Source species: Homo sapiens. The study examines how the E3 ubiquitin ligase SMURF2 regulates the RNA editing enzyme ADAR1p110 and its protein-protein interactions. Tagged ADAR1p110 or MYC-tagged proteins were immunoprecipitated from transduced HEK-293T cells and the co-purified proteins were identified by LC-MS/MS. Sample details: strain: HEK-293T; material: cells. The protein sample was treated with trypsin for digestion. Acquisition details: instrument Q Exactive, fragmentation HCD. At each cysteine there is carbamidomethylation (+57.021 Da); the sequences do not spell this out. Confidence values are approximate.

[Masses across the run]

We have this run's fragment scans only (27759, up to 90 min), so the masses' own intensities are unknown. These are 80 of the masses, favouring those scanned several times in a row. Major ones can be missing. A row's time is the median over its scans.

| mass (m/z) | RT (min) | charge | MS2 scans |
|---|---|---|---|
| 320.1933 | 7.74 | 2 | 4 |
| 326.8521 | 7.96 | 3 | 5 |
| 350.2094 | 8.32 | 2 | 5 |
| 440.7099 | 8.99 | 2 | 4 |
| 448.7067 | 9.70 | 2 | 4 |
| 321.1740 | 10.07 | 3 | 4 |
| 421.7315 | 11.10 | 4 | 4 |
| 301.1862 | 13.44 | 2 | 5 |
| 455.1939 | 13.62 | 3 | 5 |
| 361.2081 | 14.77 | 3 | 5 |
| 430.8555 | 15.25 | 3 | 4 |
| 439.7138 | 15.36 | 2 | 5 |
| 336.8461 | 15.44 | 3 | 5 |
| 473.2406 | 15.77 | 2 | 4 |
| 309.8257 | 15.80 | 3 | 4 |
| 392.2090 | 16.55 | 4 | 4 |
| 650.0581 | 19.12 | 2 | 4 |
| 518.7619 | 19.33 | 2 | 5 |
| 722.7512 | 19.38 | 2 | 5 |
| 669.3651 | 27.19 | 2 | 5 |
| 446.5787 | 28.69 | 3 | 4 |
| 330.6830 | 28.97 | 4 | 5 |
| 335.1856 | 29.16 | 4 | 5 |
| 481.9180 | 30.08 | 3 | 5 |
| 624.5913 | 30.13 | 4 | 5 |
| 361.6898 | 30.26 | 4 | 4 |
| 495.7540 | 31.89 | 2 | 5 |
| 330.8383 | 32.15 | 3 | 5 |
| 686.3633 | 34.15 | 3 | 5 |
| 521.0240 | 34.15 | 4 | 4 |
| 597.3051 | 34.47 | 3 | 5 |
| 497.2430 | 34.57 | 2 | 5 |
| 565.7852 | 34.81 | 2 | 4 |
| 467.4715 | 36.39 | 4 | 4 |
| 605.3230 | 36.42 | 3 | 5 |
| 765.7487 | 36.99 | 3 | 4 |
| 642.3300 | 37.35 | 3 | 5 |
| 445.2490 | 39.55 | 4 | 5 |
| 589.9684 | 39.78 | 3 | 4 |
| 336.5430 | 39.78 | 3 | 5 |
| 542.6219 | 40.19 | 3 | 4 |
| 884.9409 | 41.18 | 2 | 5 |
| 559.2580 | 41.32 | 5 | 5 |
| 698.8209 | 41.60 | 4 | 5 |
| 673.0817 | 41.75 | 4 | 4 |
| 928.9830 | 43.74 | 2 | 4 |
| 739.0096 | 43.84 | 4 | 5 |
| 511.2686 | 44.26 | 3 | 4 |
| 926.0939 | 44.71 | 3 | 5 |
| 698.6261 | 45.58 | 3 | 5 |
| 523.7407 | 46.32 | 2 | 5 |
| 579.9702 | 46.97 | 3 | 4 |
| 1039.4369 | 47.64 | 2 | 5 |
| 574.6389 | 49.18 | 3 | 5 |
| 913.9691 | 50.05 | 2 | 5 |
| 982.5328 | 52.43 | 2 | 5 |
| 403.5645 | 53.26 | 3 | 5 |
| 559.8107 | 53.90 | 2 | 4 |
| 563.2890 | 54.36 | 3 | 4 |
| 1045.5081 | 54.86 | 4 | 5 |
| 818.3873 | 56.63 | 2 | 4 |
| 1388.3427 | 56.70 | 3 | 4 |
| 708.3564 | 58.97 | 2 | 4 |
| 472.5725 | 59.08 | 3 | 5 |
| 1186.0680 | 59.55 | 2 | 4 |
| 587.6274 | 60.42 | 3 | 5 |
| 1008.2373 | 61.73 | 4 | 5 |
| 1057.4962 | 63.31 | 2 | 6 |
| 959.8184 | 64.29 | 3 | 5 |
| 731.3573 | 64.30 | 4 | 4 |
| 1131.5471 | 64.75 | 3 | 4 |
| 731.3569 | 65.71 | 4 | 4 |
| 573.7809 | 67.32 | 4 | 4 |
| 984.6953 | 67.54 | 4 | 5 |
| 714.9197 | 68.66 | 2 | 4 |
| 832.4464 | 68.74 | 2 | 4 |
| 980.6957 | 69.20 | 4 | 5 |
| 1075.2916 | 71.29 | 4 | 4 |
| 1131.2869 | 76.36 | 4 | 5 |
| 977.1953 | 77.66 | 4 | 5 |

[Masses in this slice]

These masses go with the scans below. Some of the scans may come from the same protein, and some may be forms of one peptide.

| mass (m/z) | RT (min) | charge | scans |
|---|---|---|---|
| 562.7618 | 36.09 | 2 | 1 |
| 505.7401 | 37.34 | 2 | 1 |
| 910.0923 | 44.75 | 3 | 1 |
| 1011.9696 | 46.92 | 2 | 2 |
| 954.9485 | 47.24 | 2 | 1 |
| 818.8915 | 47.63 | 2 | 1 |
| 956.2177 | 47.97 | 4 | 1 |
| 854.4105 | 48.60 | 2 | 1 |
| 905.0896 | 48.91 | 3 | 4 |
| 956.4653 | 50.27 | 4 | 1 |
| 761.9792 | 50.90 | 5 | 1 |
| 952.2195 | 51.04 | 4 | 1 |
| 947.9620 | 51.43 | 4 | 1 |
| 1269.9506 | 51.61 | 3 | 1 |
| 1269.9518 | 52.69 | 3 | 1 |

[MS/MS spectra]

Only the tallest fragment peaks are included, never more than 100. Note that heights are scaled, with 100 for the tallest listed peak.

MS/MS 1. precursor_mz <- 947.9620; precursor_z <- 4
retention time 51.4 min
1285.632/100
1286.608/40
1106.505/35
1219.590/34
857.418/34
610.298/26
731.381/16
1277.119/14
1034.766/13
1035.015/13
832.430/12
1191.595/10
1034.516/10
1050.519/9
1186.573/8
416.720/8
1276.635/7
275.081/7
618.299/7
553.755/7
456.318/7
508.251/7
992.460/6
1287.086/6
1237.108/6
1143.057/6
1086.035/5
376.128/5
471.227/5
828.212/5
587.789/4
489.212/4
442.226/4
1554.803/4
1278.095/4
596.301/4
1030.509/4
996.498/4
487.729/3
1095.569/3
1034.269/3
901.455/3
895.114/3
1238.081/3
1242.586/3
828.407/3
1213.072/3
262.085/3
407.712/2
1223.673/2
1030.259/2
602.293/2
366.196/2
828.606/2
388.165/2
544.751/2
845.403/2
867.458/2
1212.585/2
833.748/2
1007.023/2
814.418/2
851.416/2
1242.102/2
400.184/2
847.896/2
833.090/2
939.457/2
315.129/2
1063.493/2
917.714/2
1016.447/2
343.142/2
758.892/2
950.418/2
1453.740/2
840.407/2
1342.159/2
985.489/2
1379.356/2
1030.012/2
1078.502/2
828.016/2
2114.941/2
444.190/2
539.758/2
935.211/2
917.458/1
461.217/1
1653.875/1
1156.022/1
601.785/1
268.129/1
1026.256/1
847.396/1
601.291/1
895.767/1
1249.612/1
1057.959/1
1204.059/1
Leading candidate: RNAEFLTCNIPTSNASNNMVTTEKVEN(-nh3)GQEPVIK 50%; RNAEFLTCNIPTSNASNNMVTTEKVENGQ(-nh3)EPVIK 20%
Source protein: Double-stranded RNA-specific adenosine deaminase (ADAR, P55265), if the peptide is right
Peak labels (top candidate): 262.09 -> internal TC | 275.08 -> internal CN | 315.13 -> internal NAE | 366.20 -> b6(2+) | 376.13 -> internal TCN | 388.17 -> internal CNI | 400.18 -> internal PTSN | 407.71 -> b7-H2O(2+) | 416.72 -> b7(2+) | 456.32 -> y4 | 471.23 -> b4 | 487.73 -> b8-H2O(2+) | 489.21 -> internal LTCN | 544.75 -> b9-H2O(2+) | 553.76 -> b9(2+) | 601.29 -> b10-H2O(2+) | 601.79 -> b10-NH3(2+) | 610.30 -> b10(2+) | 618.30 -> b5 | 731.38 -> b6 | 814.42 -> b7-H2O | 832.43 -> b7 | 845.40 -> b15(2+) | 857.42 -> y24(3+) | 867.46 -> y8 | 895.11 -> y25(3+) | 992.46 -> b8 | 996.50 -> y9 | 1050.52 -> y19(2+) | 1086.04 -> y20(2+) | 1095.57 -> y10 | 1106.51 -> b9 | 1143.06 -> y21(2+) | 1186.57 -> y22(2+) | 1191.60 -> a10 | 1219.59 -> b10 | 1223.67 -> y11 | 1237.11 -> y23(2+) | 1277.12 -> y24-NH3(2+) | 1285.63 -> y24(2+) | 1342.16 -> y25(2+) | 1453.74 -> y13 | 1554.80 -> y14 | 1653.88 -> y15

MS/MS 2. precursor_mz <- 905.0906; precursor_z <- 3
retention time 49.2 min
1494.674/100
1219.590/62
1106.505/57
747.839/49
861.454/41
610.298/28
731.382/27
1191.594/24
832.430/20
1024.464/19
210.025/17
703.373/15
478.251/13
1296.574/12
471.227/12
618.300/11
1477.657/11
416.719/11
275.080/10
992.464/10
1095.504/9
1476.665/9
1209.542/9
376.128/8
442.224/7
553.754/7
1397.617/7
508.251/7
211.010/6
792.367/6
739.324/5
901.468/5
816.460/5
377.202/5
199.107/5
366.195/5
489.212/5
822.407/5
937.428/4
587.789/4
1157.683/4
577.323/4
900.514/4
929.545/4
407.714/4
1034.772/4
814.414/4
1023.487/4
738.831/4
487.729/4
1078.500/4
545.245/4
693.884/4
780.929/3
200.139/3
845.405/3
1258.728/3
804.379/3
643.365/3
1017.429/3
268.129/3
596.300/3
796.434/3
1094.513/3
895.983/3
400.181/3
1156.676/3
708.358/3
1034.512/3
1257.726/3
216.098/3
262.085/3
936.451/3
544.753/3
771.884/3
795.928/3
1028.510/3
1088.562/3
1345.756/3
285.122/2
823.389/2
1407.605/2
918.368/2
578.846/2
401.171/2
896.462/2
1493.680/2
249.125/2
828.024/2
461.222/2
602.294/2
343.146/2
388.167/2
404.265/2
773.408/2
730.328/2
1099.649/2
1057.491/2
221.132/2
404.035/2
Leading candidate: RNAEFLTCNIPTSNASN(deam)NMVTTEK 55%; RNAEFLTCNIPTSNASNN(deam)MVTTEK 40%
Source protein: Double-stranded RNA-specific adenosine deaminase (ADAR, P55265)
Peak labels (top candidate): 199.11 -> internal PT | 262.09 -> internal TC | 275.08 -> internal CN | 366.20 -> b6(2+) | 376.13 -> internal TCN | 377.20 -> y3 | 388.17 -> internal CNI | 400.18 -> internal PTSN | 407.71 -> b7-H2O(2+) | 416.72 -> b7(2+) | 461.22 -> y4-NH3 | 471.23 -> b4 | 478.25 -> y4 | 487.73 -> b8-H2O(2+) | 489.21 -> internal LTCN | 544.75 -> b9-H2O(2+) | 545.25 -> b9-NH3(2+) | 553.75 -> b9(2+) | 577.32 -> y5 | 610.30 -> b10(2+) | 618.30 -> b5 | 708.36 -> y6 | 731.38 -> b6 | 738.83 -> y14-H2O(2+) | 739.32 -> y14-NH3(2+) | 747.84 -> y14(2+) | 804.38 -> y15(2+) | 814.41 -> b7-H2O | 822.41 -> y7 | 832.43 -> b7 | 845.41 -> b15(2+) | 937.43 -> y8 | 992.46 -> b8 | 1024.46 -> y9 | 1095.50 -> y10 | 1106.51 -> b9 | 1191.59 -> a10 | 1209.54 -> y11 | 1219.59 -> b10 | 1296.57 -> y12 | 1397.62 -> y13 | 1476.67 -> y14-H2O | 1477.66 -> y14-NH3 | 1494.67 -> y14

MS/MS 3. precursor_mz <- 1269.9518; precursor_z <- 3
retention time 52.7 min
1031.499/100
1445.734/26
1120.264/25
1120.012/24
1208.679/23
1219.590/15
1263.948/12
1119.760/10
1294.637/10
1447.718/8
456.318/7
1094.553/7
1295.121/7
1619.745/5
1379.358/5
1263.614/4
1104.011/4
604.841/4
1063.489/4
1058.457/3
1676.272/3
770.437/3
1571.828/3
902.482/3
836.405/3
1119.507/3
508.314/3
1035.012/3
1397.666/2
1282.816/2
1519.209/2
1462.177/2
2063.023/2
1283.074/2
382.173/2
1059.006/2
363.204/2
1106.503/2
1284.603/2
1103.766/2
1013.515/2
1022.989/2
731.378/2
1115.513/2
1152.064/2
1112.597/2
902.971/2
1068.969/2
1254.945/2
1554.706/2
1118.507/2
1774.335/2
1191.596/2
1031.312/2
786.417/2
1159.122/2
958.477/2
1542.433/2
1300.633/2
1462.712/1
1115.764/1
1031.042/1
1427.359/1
Leading candidate: RNAEFLTCNIPTSN(deam)ASNNMVTTEKVENGQEPVIK selected as M+1 90%
Source protein: Double-stranded RNA-specific adenosine deaminase (ADAR, P55265)
Peak labels: 456.32 -> y4 | 731.38 -> b6 | 770.44 -> y7 | 786.42 -> y14(2+) | 958.48 -> y17(2+) | 1013.52 -> y9 | 1068.97 -> b19(2+) | 1094.55 -> y20(2+) | 1106.50 -> b9 | 1112.60 -> y10 | 1118.51 -> b20(2+) | 1152.06 -> y21(2+) | 1191.60 -> a10 | 1219.59 -> b10 | 1263.61 -> precursor-H2O(3+) | 1263.95 -> precursor-NH3(3+) | 1294.64 -> y24(2+) | 1397.67 -> b25(2+) | 1462.18 -> b26(2+) | 1519.21 -> b27(2+) | 1571.83 -> y14 | 1619.75 -> b14 | 1676.27 -> b30(2+) | 1774.34 -> b32(2+)

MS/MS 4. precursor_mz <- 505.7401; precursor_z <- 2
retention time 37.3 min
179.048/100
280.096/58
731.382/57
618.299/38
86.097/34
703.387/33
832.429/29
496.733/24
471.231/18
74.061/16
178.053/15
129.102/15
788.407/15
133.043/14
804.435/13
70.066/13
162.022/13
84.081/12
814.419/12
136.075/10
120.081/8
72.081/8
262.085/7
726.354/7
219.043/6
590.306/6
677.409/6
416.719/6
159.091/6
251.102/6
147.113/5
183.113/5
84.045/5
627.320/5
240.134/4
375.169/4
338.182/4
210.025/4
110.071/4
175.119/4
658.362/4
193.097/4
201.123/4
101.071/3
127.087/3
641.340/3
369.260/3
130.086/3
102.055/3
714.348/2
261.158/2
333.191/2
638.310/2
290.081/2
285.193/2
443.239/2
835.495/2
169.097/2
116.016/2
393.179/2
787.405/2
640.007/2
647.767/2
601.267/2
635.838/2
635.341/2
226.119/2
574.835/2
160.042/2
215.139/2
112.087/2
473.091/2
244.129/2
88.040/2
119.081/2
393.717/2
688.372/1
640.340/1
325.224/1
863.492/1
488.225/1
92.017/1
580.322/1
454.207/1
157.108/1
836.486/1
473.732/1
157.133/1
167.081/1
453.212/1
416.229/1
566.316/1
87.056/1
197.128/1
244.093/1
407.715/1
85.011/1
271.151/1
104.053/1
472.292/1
Leading candidate: RNAEFLTC 98%
Source protein: Double-stranded RNA-specific adenosine deaminase (ADAR, P55265)
Peak labels: 74.06 -> immonium T | 84.05 -> immonium E-H2O | 86.10 -> immonium L/I | 87.06 -> immonium N | 102.06 -> immonium E | 112.09 -> immonium R-NH3 | 120.08 -> immonium F | 133.04 -> immonium C(cam) | 179.05 -> y1 | 197.13 -> internal LT-H2O | 215.14 -> internal LT | 261.16 -> internal FL | 262.09 -> y2-H2O | 271.15 -> b2 | 280.10 -> y2 | 375.17 -> y3-H2O | 393.18 -> y3 | 407.72 -> b7-H2O(2+) | 416.72 -> b7(2+) | 443.24 -> a4 | 454.21 -> b4-NH3 | 471.23 -> b4 | 496.73 -> precursor-H2O(2+) | 590.31 -> a5 | 601.27 -> b5-NH3 | 618.30 -> b5 | 703.39 -> a6 | 731.38 -> b6 | 804.44 -> a7 | 814.42 -> b7-H2O | 832.43 -> b7

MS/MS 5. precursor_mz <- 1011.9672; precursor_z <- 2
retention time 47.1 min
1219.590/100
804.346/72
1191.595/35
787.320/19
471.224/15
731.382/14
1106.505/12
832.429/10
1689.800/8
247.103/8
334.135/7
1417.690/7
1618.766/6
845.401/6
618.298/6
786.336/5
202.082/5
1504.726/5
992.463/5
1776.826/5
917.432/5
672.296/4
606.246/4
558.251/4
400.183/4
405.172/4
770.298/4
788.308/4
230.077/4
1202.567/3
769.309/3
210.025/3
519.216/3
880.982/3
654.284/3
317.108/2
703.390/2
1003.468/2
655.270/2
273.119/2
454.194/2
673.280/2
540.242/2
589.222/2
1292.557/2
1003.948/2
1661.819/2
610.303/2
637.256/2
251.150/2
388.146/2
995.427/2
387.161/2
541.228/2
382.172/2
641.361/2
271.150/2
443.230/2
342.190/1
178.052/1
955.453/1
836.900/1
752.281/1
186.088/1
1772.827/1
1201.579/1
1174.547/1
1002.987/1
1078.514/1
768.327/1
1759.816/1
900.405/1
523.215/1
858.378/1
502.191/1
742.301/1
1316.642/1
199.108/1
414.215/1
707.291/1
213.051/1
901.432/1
Relative to scan 4, the neutral mass is about 1012.45 Da heavier. The peaks in common include scan 4's b2, b4, b5, b6 and b7. Moved by the same mass: that scan's y2 to 1292.56 (y12 here).
Leading candidate: RNAEFLTCNIPTSNASNN 99%
Source protein: Double-stranded RNA-specific adenosine deaminase (ADAR, P55265)
Peak labels: 186.09 -> internal NA | 199.11 -> internal PT | 202.08 -> internal SN | 230.08 -> y2-NH3 | 247.10 -> y2 | 271.15 -> b2 | 273.12 -> internal SNA | 317.11 -> y3-NH3 | 334.14 -> y3 | 342.19 -> b3 | 387.16 -> y4-H2O | 388.15 -> y4-NH3 | 400.18 -> internal PTSN | 405.17 -> y4 | 471.22 -> b4 | 502.19 -> y5-NH3 | 519.22 -> y5 | 558.25 -> internal PTSNAS | 589.22 -> y6-NH3 | 606.25 -> y6 | 610.30 -> b10(2+) | 618.30 -> b5 | 703.39 -> a6 | 707.29 -> y7 | 731.38 -> b6 | 786.34 -> y8-H2O | 787.32 -> y8-NH3 | 804.35 -> y8 | 832.43 -> b7 | 836.90 -> b15-NH3(2+) | 845.40 -> b15(2+) | 900.41 -> y9-NH3 | 917.43 -> y9 | 992.46 -> b8 | 1078.51 -> a9 | 1106.51 -> b9 | 1191.60 -> a10 | 1201.58 -> b10-H2O | 1202.57 -> b10-NH3 | 1219.59 -> b10 | 1292.56 -> y12 | 1316.64 -> b11 | 1417.69 -> b12 | 1504.73 -> b13 | 1618.77 -> b14 | 1689.80 -> b15 | 1759.82 -> b16-NH3 | 1776.83 -> b16

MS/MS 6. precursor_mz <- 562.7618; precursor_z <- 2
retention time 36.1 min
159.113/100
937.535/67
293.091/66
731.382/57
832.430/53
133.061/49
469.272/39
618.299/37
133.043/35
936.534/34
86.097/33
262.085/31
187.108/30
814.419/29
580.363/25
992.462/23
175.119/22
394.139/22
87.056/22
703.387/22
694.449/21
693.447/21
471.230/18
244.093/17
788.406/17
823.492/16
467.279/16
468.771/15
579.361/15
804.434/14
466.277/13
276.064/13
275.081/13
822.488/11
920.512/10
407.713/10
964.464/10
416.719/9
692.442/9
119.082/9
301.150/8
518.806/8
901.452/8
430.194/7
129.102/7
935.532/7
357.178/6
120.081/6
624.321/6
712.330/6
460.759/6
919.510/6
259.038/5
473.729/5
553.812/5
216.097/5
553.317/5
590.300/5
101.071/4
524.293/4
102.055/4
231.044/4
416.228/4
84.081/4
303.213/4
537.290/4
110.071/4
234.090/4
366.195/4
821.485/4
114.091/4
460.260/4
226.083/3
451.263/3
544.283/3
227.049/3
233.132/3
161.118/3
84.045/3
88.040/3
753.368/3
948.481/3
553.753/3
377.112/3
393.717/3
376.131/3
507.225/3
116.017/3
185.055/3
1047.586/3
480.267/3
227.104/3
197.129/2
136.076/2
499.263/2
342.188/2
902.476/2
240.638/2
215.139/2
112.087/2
Against scan 4, the neutral mass is about 114.04 Da heavier. Recurring here: that scan's b4, b5, b6, b7 and b7(2+). Moved by the same mass: scan 4's y1 to 293.09 (y2 here), y2 to 394.14 (y3 here), y3 to 507.23 (y4 here).
Leading candidate: RNAEFLTCN 99%
Source protein: Double-stranded RNA-specific adenosine deaminase (ADAR, P55265)
Peak labels: 84.05 -> immonium E-H2O | 86.10 -> immonium L/I | 87.06 -> immonium N | 102.06 -> immonium E | 112.09 -> immonium R-NH3 | 120.08 -> immonium F | 133.04 -> immonium C(cam) | 133.06 -> y1 | 275.08 -> y2-H2O | 276.06 -> y2-NH3 | 293.09 -> y2 | 342.19 -> b3 | 366.20 -> b6(2+) | 376.13 -> y3-H2O | 377.11 -> y3-NH3 | 394.14 -> y3 | 407.71 -> b7-H2O(2+) | 416.72 -> b7(2+) | 471.23 -> b4 | 507.23 -> y4 | 553.75 -> precursor-H2O(2+) | 590.30 -> a5 | 618.30 -> b5 | 703.39 -> a6 | 731.38 -> b6 | 804.43 -> a7 | 814.42 -> b7-H2O | 832.43 -> b7 | 964.46 -> a8 | 992.46 -> b8

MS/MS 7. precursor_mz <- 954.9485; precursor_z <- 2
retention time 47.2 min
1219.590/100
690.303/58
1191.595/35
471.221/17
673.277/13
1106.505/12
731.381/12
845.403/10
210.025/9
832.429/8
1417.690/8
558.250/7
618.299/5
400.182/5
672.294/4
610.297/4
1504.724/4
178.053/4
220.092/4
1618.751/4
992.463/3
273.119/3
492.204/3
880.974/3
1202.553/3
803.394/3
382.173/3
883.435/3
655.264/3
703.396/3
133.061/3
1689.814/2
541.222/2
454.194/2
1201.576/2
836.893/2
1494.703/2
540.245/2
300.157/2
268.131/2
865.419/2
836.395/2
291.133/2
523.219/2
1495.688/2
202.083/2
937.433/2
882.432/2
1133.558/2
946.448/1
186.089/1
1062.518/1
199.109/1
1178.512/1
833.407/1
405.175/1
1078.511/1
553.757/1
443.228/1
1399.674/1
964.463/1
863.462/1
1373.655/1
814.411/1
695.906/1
Relative to scan 5, this peptide measures about 114.04 Da lighter. Recurring here: scan 5's b9, b10, b10(2+), b12, b13, b14, b15 and b15(2+). Moved by the same mass: that scan's y2 to 133.06 (y1 here), y3 to 220.09 (y2 here), y4 to 291.13 (y3 here), y5 to 405.18 (y4 here), y6 to 492.20 (y5 here).
Leading candidate: RNAEFLTCNIPTSNASN 99%
Source protein: Double-stranded RNA-specific adenosine deaminase (ADAR, P55265)
Peak labels: 133.06 -> y1 | 186.09 -> internal NA | 199.11 -> internal PT | 202.08 -> y2-H2O | 220.09 -> y2 | 273.12 -> y3-H2O | 291.13 -> y3 | 400.18 -> internal PTSN | 405.18 -> y4 | 471.22 -> internal PTSNA | 492.20 -> y5 | 553.76 -> b9(2+) | 558.25 -> internal PTSNAS | 610.30 -> b10(2+) | 618.30 -> b5 | 672.29 -> y7-H2O | 673.28 -> y7-NH3 | 690.30 -> y7 | 731.38 -> b6 | 803.39 -> y8 | 832.43 -> b7 | 836.40 -> b15-H2O(2+) | 836.89 -> b15-NH3(2+) | 845.40 -> b15(2+) | 964.46 -> a8 | 992.46 -> b8 | 1078.51 -> a9 | 1106.51 -> b9 | 1178.51 -> y11 | 1191.60 -> a10 | 1201.58 -> b10-H2O | 1202.55 -> b10-NH3 | 1219.59 -> b10 | 1399.67 -> b12-H2O | 1417.69 -> b12 | 1504.72 -> b13 | 1618.75 -> b14 | 1689.81 -> b15

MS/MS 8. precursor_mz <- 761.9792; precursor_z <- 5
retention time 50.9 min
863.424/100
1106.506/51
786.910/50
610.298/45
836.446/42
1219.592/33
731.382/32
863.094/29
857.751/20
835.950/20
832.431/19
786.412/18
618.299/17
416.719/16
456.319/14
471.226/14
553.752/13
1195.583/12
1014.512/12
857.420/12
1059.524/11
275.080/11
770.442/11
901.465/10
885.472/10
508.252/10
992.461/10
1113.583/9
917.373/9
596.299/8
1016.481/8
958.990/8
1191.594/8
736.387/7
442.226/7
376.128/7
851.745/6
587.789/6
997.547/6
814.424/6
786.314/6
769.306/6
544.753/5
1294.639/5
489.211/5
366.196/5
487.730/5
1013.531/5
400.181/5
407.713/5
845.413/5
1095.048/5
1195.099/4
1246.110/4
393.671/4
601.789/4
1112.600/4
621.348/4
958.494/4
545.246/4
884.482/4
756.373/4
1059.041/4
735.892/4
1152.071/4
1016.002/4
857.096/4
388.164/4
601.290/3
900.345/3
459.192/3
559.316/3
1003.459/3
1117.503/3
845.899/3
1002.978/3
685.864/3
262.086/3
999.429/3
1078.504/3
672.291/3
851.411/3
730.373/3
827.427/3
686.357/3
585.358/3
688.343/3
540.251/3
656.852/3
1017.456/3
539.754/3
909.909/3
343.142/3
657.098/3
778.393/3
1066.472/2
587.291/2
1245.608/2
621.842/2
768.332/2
Against scan 5, the neutral mass is about 1782.94 Da heavier. Shared peaks include that scan's b5, b6, b7, b8, b9, b10, b10(2+) and b15(2+).
Leading candidate: RNAEFLTCNIPTSNASNNMVTTEKVENGQEPVIK 99%
Source protein: Double-stranded RNA-specific adenosine deaminase (ADAR, P55265)
Peak labels: 262.09 -> internal TC | 275.08 -> internal CN | 366.20 -> b6(2+) | 376.13 -> internal TCN | 388.16 -> internal CNI | 400.18 -> internal PTSN | 407.71 -> b7-H2O(2+) | 416.72 -> b7(2+) | 456.32 -> y4 | 471.23 -> b4 | 487.73 -> b8-H2O(2+) | 489.21 -> internal LTCN | 544.75 -> b9-H2O(2+) | 545.25 -> b9-NH3(2+) | 553.75 -> b9(2+) | 585.36 -> y5 | 601.29 -> b10-H2O(2+) | 601.79 -> b10-NH3(2+) | 610.30 -> b10(2+) | 618.30 -> b5 | 731.38 -> b6 | 735.89 -> y13(2+) | 770.44 -> y7 | 786.41 -> y14(2+) | 814.42 -> b7-H2O | 832.43 -> b7 | 835.95 -> y15(2+) | 845.41 -> b15(2+) | 863.09 -> y24(3+) | 884.48 -> y8 | 901.47 -> y16(2+) | 958.49 -> y17(2+) | 958.99 -> y17(2+) isotope | 992.46 -> b8 | 1013.53 -> y9 | 1059.04 -> y19(2+) | 1078.50 -> a9 | 1106.51 -> b9 | 1112.60 -> y10 | 1191.59 -> a10 | 1195.10 -> y22(2+) | 1219.59 -> b10 | 1245.61 -> y23(2+) | 1246.11 -> y23(2+) isotope

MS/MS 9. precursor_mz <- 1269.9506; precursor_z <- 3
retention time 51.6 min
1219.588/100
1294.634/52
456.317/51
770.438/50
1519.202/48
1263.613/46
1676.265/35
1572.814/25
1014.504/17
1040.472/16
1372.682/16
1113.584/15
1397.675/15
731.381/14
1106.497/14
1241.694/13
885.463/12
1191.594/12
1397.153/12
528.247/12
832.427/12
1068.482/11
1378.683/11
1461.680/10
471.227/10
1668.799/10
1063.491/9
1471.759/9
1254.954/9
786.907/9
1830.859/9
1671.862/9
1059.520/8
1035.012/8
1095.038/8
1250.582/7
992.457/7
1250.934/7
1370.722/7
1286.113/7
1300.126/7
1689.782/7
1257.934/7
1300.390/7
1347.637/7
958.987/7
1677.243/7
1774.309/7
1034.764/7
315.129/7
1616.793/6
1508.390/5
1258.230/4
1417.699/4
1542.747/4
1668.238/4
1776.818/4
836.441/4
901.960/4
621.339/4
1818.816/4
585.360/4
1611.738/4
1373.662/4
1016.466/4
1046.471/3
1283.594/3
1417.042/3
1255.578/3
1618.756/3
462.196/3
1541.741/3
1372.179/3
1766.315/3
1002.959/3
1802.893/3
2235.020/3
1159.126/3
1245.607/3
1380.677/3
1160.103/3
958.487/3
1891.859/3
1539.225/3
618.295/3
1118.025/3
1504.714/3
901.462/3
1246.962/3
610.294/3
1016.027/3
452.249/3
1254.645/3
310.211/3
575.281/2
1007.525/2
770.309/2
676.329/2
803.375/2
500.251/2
Leading candidate: RNAEFLTCNIPTSNASNNMVTTEKVEN(deam)GQEPVIK selected as M+1 90%
Source protein: Double-stranded RNA-specific adenosine deaminase (ADAR, P55265)
Peak labels: 310.21 -> internal PVI | 315.13 -> internal NAE | 456.32 -> y4 | 462.20 -> internal NAEF | 471.23 -> b4 | 585.36 -> y5 | 610.29 -> b10(2+) | 618.30 -> b5 | 621.34 -> y11(2+) | 731.38 -> b6 | 770.44 -> y7 | 786.91 -> y14(2+) | 832.43 -> b7 | 836.44 -> y15(2+) | 885.46 -> y8 | 901.96 -> y16(2+) | 958.99 -> y17(2+) | 992.46 -> b8 | 1002.96 -> b18(2+) | 1014.50 -> y9 | 1059.52 -> y19(2+) | 1068.48 -> b19(2+) | 1095.04 -> y20(2+) | 1106.50 -> b9 | 1113.58 -> y10 | 1118.03 -> b20(2+) | 1191.59 -> a10 | 1219.59 -> b10 | 1263.61 -> precursor-H2O(3+) | 1283.59 -> b23(2+) | 1286.11 -> y24-NH3(2+) | 1294.63 -> y24(2+) | 1347.64 -> b24(2+) | 1370.72 -> y12 | 1397.15 -> b25(2+) | 1417.70 -> b12 | 1461.68 -> b26(2+) | 1471.76 -> y13 | 1504.71 -> b13 | 1519.20 -> b27(2+) | 1572.81 -> y14 | 1611.74 -> b29(2+) | 1618.76 -> b14 | 1668.80 -> y30(2+) | 1671.86 -> y15 | 1676.27 -> b30(2+) | 1689.78 -> b15 | 1774.31 -> b32(2+) | 1776.82 -> b16 | 1802.89 -> y16 | 1830.86 -> b33(2+) | 2235.02 -> b20

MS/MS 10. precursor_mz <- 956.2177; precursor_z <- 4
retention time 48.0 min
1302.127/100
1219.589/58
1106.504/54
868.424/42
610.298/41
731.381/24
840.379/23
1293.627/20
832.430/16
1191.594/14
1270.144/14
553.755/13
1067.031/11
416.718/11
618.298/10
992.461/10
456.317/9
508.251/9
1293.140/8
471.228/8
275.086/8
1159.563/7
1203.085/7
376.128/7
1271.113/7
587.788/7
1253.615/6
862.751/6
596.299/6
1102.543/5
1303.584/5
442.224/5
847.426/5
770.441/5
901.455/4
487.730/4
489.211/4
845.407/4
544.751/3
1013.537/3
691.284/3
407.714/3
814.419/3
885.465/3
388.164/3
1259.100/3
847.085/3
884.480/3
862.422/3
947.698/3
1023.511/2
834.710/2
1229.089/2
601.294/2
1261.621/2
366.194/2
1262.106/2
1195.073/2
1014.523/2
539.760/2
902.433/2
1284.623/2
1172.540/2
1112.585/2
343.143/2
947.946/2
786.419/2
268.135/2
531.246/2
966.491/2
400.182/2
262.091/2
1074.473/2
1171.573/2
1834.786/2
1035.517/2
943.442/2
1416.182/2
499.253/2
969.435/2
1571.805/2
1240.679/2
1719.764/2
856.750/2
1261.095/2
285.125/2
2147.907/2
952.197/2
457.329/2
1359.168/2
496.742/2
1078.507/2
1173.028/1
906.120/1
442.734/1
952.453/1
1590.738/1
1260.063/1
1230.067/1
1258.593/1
Relative to scan 8, the neutral mass is about 15.98 Da heavier. Recurring here: scan 8's b10(2+), b15(2+), y4, y7, y8, y9, y10 and y14(2+). Moved by the same mass, divided by the ion's charge: that scan's y17(2+) to 966.49, y19(2+) to 1067.03, y22(2+) to 1203.09, y23(2+) to 1253.62, y24(3+) to 868.42.
Leading candidate: RNAEFLTCNIPTSNASNNM(ox)VTTEKVENGQEPVIK 99%
Source protein: Double-stranded RNA-specific adenosine deaminase (ADAR, P55265)
Peak labels: 366.19 -> b6(2+) | 376.13 -> internal TCN | 388.16 -> internal CNI | 400.18 -> internal PTSN | 407.71 -> b7-H2O(2+) | 416.72 -> b7(2+) | 456.32 -> y4 | 471.23 -> b4 | 487.73 -> b8-H2O(2+) | 489.21 -> internal LTCN | 544.75 -> b9-H2O(2+) | 553.76 -> b9(2+) | 601.29 -> b10-H2O(2+) | 610.30 -> b10(2+) | 618.30 -> b5 | 731.38 -> b6 | 770.44 -> y7 | 786.42 -> y14(2+) | 814.42 -> b7-H2O | 832.43 -> b7 | 845.41 -> b15(2+) | 868.42 -> y24(3+) | 884.48 -> y8 | 906.12 -> y25(3+) | 966.49 -> y17(2+) | 992.46 -> b8 | 1013.54 -> y9 | 1023.51 -> y18(2+) | 1067.03 -> y19(2+) | 1078.51 -> a9 | 1102.54 -> y20(2+) | 1106.50 -> b9 | 1112.59 -> y10 | 1159.56 -> y21(2+) | 1191.59 -> a10 | 1203.09 -> y22(2+) | 1219.59 -> b10 | 1240.68 -> y11 | 1253.62 -> y23(2+) | 1293.14 -> y24-H2O(2+) | 1293.63 -> y24-NH3(2+) | 1302.13 -> y24(2+) | 1571.81 -> y14

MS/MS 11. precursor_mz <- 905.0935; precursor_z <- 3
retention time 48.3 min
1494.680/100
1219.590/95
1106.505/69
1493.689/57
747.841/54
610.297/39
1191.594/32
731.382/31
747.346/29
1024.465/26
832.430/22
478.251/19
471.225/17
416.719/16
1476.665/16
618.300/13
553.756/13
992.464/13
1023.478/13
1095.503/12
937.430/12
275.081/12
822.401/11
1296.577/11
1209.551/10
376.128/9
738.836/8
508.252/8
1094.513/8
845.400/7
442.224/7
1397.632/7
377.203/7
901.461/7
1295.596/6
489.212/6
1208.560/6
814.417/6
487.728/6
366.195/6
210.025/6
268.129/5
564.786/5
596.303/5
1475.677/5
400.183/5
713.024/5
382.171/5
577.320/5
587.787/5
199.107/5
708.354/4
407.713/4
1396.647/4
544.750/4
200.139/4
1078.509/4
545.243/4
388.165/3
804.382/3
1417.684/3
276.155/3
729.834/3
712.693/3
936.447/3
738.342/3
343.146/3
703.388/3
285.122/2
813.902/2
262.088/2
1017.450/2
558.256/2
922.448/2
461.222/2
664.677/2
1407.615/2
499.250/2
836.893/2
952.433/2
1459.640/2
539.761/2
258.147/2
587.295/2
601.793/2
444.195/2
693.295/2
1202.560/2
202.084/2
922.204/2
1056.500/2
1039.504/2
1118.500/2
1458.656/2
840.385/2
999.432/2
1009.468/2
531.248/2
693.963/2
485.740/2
Leading candidate: RNAEFLTCNIPTSNASNNMVTTEK selected as M+1 50%; RNAEFLTCNIPTSNASN(deam)NMVTTEK 35%
Source protein: Double-stranded RNA-specific adenosine deaminase (ADAR, P55265)
Peak labels (top candidate): 199.11 -> internal PT | 202.08 -> internal SN | 258.15 -> y2-H2O | 262.09 -> internal TC | 275.08 -> internal CN | 276.16 -> y2 | 366.20 -> b6(2+) | 376.13 -> internal TCN | 377.20 -> y3 | 388.17 -> internal CNI | 400.18 -> internal PTSN | 407.71 -> b7-H2O(2+) | 416.72 -> b7(2+) | 461.22 -> y4-NH3 | 478.25 -> y4 | 487.73 -> b8-H2O(2+) | 489.21 -> internal LTCN | 544.75 -> b9-H2O(2+) | 545.24 -> b9-NH3(2+) | 553.76 -> b9(2+) | 577.32 -> y5 | 610.30 -> b10(2+) | 618.30 -> b5 | 703.39 -> a6 | 708.35 -> y6 | 731.38 -> b6 | 738.34 -> y14-H2O(2+) | 738.84 -> y14-NH3(2+) | 747.35 -> y14(2+) | 814.42 -> b7-H2O | 822.40 -> y7 | 832.43 -> b7 | 836.89 -> b15-NH3(2+) | 845.40 -> b15(2+) | 936.45 -> y8 | 937.43 -> b17-NH3(2+) | 992.46 -> b8 | 1023.48 -> y9 | 1078.51 -> a9 | 1094.51 -> y10 | 1106.51 -> b9 | 1191.59 -> a10 | 1202.56 -> b10-NH3 | 1208.56 -> y11 | 1219.59 -> b10 | 1295.60 -> y12 | 1396.65 -> y13 | 1417.68 -> b12 | 1475.68 -> y14-H2O | 1476.67 -> y14-NH3 | 1493.69 -> y14 | 1494.68 -> y14 isotope

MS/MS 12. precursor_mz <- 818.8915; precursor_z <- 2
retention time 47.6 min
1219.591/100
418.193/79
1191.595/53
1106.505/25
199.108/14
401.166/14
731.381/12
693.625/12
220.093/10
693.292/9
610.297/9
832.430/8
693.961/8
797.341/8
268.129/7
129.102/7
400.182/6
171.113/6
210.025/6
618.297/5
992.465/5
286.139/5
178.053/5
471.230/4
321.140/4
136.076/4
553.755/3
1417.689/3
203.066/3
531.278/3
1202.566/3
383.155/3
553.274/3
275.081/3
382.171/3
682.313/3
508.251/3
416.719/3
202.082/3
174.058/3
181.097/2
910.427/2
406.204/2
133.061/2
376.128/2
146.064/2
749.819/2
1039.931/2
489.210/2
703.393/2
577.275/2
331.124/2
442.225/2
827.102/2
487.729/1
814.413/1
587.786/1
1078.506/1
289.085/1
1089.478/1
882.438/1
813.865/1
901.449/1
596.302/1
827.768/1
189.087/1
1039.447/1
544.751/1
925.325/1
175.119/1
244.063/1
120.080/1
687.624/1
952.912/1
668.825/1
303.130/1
Compared with scan 7, the neutral mass is about 272.11 Da lighter. Recurring here: scan 7's b8, b9, b9(2+), b10, b10(2+), b12, y1 and y2. Shifted by that mass: that scan's y7 to 418.19 (y4 here), y8 to 531.28 (y5 here).
Leading candidate: RNAEFLTCNIPTSN 99%
Source protein: Double-stranded RNA-specific adenosine deaminase (ADAR, P55265)
Peak labels: 120.08 -> immonium F | 133.06 -> y1 | 171.11 -> internal PT-CO | 181.10 -> internal PT-H2O | 189.09 -> internal TS | 199.11 -> internal PT | 202.08 -> y2-H2O | 203.07 -> y2-NH3 | 220.09 -> y2 | 268.13 -> internal PTS-H2O | 275.08 -> internal CN | 286.14 -> internal PTS | 303.13 -> y3-H2O | 321.14 -> y3 | 376.13 -> internal TCN | 400.18 -> y4-H2O | 401.17 -> y4-NH3 | 416.72 -> b7(2+) | 418.19 -> y4 | 471.23 -> b4 | 487.73 -> b8-H2O(2+) | 489.21 -> internal LTCN | 531.28 -> y5 | 544.75 -> b9-H2O(2+) | 553.76 -> b9(2+) | 610.30 -> b10(2+) | 618.30 -> b5 | 703.39 -> a6 | 731.38 -> b6 | 814.41 -> b7-H2O | 832.43 -> b7 | 992.47 -> b8 | 1078.51 -> a9 | 1089.48 -> b9-NH3 | 1106.51 -> b9 | 1191.60 -> a10 | 1202.57 -> b10-NH3 | 1219.59 -> b10 | 1417.69 -> b12

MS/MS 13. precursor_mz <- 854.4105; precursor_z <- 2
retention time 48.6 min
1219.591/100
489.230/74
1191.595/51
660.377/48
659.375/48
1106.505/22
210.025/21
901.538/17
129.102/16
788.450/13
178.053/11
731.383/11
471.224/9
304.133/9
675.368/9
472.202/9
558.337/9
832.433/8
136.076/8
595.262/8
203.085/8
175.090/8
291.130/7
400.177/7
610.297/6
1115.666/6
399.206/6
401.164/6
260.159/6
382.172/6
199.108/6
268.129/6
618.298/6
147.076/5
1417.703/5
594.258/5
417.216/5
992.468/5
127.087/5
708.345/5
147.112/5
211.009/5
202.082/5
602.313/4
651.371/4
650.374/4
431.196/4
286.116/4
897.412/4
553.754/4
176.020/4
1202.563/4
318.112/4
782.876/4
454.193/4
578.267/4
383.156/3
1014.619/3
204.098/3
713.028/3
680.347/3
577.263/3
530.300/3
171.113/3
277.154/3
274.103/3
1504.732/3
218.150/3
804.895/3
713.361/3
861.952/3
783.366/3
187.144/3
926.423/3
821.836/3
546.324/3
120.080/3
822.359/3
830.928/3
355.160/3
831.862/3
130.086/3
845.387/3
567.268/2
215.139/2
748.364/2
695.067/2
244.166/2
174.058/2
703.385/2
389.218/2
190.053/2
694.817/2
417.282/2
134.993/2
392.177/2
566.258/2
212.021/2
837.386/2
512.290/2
Against scan 12, this peptide measures about 71.04 Da heavier. Recurring here: that scan's b6, b7, b8, b9, b9(2+), b10, b10(2+) and b12. Shifted by that mass: scan 12's y1 to 204.10 (y2 here), y2 to 291.13 (y3 here), y3 to 392.18 (y4 here), y4 to 489.23 (y5 here), y5 to 602.31 (y6 here).
Leading candidate: RNAEFLTCNIPTSNA 99%
Source protein: Double-stranded RNA-specific adenosine deaminase (ADAR, P55265)
Peak labels: 120.08 -> immonium F | 204.10 -> y2 | 274.10 -> y3-NH3 | 291.13 -> y3 | 392.18 -> y4 | 472.20 -> y5-NH3 | 489.23 -> y5 | 553.75 -> b9(2+) | 602.31 -> y6 | 610.30 -> b10(2+) | 618.30 -> b5 | 703.39 -> a6 | 731.38 -> b6 | 832.43 -> b7 | 992.47 -> b8 | 1106.51 -> b9 | 1191.60 -> a10 | 1202.56 -> b10-NH3 | 1219.59 -> b10 | 1417.70 -> b12 | 1504.73 -> b13

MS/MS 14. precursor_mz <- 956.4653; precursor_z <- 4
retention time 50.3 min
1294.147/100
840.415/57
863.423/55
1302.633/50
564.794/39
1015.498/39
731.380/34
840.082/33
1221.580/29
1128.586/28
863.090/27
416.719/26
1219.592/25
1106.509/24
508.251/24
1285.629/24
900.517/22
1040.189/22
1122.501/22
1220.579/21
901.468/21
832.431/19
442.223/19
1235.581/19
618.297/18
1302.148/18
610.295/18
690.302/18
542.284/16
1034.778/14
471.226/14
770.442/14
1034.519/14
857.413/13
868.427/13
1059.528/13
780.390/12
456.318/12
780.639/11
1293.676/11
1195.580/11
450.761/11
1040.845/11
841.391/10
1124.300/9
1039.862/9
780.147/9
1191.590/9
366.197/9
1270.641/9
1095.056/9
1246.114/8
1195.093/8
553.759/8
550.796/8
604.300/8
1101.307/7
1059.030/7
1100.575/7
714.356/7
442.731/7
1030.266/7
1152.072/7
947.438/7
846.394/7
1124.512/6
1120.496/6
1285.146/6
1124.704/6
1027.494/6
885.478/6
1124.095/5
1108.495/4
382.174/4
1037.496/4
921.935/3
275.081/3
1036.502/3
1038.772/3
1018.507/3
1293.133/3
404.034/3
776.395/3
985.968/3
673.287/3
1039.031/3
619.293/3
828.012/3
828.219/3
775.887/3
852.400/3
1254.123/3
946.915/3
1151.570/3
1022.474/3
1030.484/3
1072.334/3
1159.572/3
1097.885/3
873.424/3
Compared with scan 10, the neutral mass is about 0.99 Da heavier. Recurring here: scan 10's b7, b7(2+), b9, b9(2+), b10, b10(2+), y4 and y7. Moved by the same mass, divided by the ion's charge: scan 10's y8 to 885.48, y24(2+) to 1302.63.
Leading candidate: RNAEFLTCNIP(ox)TSNASNNMVTTEKVEN(deam)GQEPVIK 85%
Source protein: Double-stranded RNA-specific adenosine deaminase (ADAR, P55265)
Peak labels: 366.20 -> b6(2+) | 416.72 -> b7(2+) | 456.32 -> y4 | 471.23 -> b4 | 553.76 -> b9(2+) | 610.30 -> b10(2+) | 618.30 -> b5 | 714.36 -> b6-NH3 | 731.38 -> b6 | 770.44 -> y7 | 832.43 -> b7 | 868.43 -> y8-NH3 | 885.48 -> y8 | 1037.50 -> b28(3+) | 1059.53 -> y19(2+) | 1095.06 -> y20(2+) | 1106.51 -> b9 | 1152.07 -> y21(2+) | 1191.59 -> a10 | 1195.58 -> y22(2+) | 1219.59 -> b10 | 1246.11 -> y23(2+) | 1302.63 -> y24(2+)

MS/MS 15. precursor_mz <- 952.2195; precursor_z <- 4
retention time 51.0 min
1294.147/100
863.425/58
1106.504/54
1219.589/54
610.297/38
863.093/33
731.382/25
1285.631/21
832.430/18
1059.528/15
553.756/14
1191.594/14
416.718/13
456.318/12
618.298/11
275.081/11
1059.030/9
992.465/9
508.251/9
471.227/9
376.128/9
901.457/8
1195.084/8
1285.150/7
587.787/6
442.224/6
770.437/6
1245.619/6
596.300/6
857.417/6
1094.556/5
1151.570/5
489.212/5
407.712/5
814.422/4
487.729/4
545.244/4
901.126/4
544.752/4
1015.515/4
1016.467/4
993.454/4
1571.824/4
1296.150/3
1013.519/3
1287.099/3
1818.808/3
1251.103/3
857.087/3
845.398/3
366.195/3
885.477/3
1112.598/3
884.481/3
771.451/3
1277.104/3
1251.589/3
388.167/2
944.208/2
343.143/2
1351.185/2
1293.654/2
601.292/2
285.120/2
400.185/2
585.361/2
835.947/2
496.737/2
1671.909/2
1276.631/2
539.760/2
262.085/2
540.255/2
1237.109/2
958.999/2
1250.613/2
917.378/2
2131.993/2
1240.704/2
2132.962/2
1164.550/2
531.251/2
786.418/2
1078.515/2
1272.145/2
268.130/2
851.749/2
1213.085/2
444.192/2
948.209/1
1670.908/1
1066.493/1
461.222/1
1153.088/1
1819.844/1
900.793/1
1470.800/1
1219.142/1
The same neutral mass as scan 8, at another charge and at about the same time. Shared peaks include scan 8's y9, y10, y14(2+), y15(2+), y19(2+), y22(2+), y23(2+) and y24(3+).
Leading candidate: RNAEFLTCNIPTSNASNNMVTTEKVENGQEPVIK 99%
Source protein: Double-stranded RNA-specific adenosine deaminase (ADAR, P55265)
Peak labels: 262.09 -> internal TC | 275.08 -> internal CN | 366.20 -> b6(2+) | 376.13 -> internal TCN | 388.17 -> internal CNI | 400.19 -> internal PTSN | 407.71 -> b7-H2O(2+) | 416.72 -> b7(2+) | 456.32 -> y4 | 471.23 -> b4 | 487.73 -> b8-H2O(2+) | 489.21 -> internal LTCN | 496.74 -> b8(2+) | 544.75 -> b9-H2O(2+) | 545.24 -> b9-NH3(2+) | 553.76 -> b9(2+) | 585.36 -> y5 | 601.29 -> b10-H2O(2+) | 610.30 -> b10(2+) | 618.30 -> b5 | 731.38 -> b6 | 770.44 -> y7 | 786.42 -> y14(2+) | 814.42 -> b7-H2O | 832.43 -> b7 | 835.95 -> y15(2+) | 845.40 -> b15(2+) | 863.09 -> y24(3+) | 863.43 -> y24(3+) isotope | 884.48 -> y8 | 885.48 -> y8 isotope | 900.79 -> y25(3+) | 901.13 -> y25(3+) isotope | 901.46 -> y25(3+) 2nd isotope | 992.47 -> b8 | 1013.52 -> y9 | 1015.52 -> y18(2+) | 1059.03 -> y19(2+) | 1059.53 -> y19(2+) isotope | 1078.52 -> a9 | 1094.56 -> y20(2+) | 1106.50 -> b9 | 1112.60 -> y10 | 1151.57 -> y21(2+) | 1191.59 -> a10 | 1195.08 -> y22(2+) | 1219.59 -> b10 | 1237.11 -> y23-NH3(2+) | 1240.70 -> y11 | 1245.62 -> y23(2+) | 1285.63 -> y24-NH3(2+) | 1294.15 -> y24(2+) | 1571.82 -> y14 | 1670.91 -> y15 | 1671.91 -> y15 isotope

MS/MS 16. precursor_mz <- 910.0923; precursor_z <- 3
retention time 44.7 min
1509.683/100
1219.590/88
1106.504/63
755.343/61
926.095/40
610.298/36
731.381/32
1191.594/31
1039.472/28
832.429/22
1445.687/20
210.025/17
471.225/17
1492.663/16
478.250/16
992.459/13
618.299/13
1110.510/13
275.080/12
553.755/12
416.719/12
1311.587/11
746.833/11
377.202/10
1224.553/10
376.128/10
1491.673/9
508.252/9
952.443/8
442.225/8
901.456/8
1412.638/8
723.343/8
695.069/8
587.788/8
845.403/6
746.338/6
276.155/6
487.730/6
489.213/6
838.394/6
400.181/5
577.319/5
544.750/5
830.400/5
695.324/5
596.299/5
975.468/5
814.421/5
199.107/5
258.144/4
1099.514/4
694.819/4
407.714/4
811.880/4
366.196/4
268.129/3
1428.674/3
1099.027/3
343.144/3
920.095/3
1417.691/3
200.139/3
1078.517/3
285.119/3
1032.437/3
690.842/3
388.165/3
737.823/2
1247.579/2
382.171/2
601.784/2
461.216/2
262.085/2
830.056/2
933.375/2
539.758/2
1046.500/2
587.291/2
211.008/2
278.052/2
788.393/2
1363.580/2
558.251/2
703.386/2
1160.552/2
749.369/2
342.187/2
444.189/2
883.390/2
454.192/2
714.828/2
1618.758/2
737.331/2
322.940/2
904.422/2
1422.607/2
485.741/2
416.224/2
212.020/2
Relative to scan 10, the neutral mass is about 1093.59 Da lighter. The peaks in common include that scan's b7, b7(2+), b8, b9, b9(2+), b10, b10(2+) and b15(2+). Moved by the same mass, divided by the ion's charge: that scan's y24(2+) to 755.34 (y14(2+) here).
Leading candidate: RNAEFLTCNIPTSNASNNM(ox)VTTEK 99%
Source protein: Double-stranded RNA-specific adenosine deaminase (ADAR, P55265)
Peak labels: 199.11 -> internal PT | 258.14 -> y2-H2O | 262.09 -> internal TC | 275.08 -> internal CN | 276.16 -> y2 | 342.19 -> b3 | 366.20 -> b6(2+) | 376.13 -> internal TCN | 377.20 -> y3 | 388.17 -> internal CNI | 400.18 -> internal PTSN | 407.71 -> b7-H2O(2+) | 416.72 -> b7(2+) | 471.23 -> b4 | 478.25 -> y4 | 487.73 -> b8-H2O(2+) | 489.21 -> internal LTCN | 544.75 -> b9-H2O(2+) | 553.76 -> b9(2+) | 558.25 -> internal PTSNAS | 577.32 -> y5 | 601.78 -> b10-NH3(2+) | 610.30 -> b10(2+) | 618.30 -> b5 | 703.39 -> a6 | 723.34 -> y14-CH4SO(2+) | 731.38 -> b6 | 746.34 -> y14-H2O(2+) | 746.83 -> y14-NH3(2+) | 755.34 -> y14(2+) | 811.88 -> y15(2+) | 814.42 -> b7-H2O | 832.43 -> b7 | 838.39 -> y7 | 845.40 -> b15(2+) | 904.42 -> precursor-NH3(3+) | 952.44 -> y8 | 975.47 -> y9-CH4SO | 992.46 -> b8 | 1039.47 -> y9 | 1106.50 -> b9 | 1110.51 -> y10 | 1160.55 -> y11-CH4SO | 1191.59 -> a10 | 1219.59 -> b10 | 1224.55 -> y11 | 1247.58 -> y12-CH4SO | 1311.59 -> y12 | 1412.64 -> y13 | 1417.69 -> b12 | 1445.69 -> y14-CH4SO | 1491.67 -> y14-H2O | 1492.66 -> y14-NH3 | 1509.68 -> y14 | 1618.76 -> b14

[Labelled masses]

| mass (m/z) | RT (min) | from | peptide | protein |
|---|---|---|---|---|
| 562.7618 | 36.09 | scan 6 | RNAEFLTCN | ADAR |
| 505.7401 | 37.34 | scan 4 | RNAEFLTC | ADAR |
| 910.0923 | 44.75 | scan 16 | RNAEFLTCNIPTSNASNNM(ox)VTTEK | ADAR |
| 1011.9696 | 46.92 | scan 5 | RNAEFLTCNIPTSNASNN | ADAR |
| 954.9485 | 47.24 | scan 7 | RNAEFLTCNIPTSNASN | ADAR |
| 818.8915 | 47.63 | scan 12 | RNAEFLTCNIPTSN | ADAR |
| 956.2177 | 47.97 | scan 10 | RNAEFLTCNIPTSNASNNM(ox)VTTEKVENGQEPVIK | ADAR |
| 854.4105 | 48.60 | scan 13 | RNAEFLTCNIPTSNA | ADAR |
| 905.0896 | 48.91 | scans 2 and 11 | RNAEFLTCNIPTSNASN(deam)NMVTTEK (site uncertain) | ADAR |
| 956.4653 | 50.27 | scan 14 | RNAEFLTCNIP(ox)TSNASNNMVTTEKVEN(deam)GQEPVIK | ADAR |
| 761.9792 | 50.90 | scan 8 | RNAEFLTCNIPTSNASNNMVTTEKVENGQEPVIK | ADAR |
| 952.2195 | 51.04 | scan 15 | RNAEFLTCNIPTSNASNNMVTTEKVENGQEPVIK | ADAR |
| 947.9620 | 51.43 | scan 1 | RNAEFLTCNIPTSNASNNMVTTEKVEN(-nh3)GQEPVIK (uncertain) | ADAR, if the peptide is right |
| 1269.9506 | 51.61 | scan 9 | RNAEFLTCNIPTSNASNNMVTTEKVEN(deam)GQEPVIK selected as M+1 | ADAR |
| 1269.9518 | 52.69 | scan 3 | RNAEFLTCNIPTSN(deam)ASNNMVTTEKVENGQEPVIK selected as M+1 | ADAR |

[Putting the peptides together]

- Scans 2, 3, 4, 5, 6, 7, 8, 9, 10, 11, 12, 13, 14, 15 and 16: 8 peptides of Double-stranded RNA-specific adenosine deaminase (ADAR, P55265). These scans cover residues 385-418 of its 1226 residues. Scan 1 may belong here too.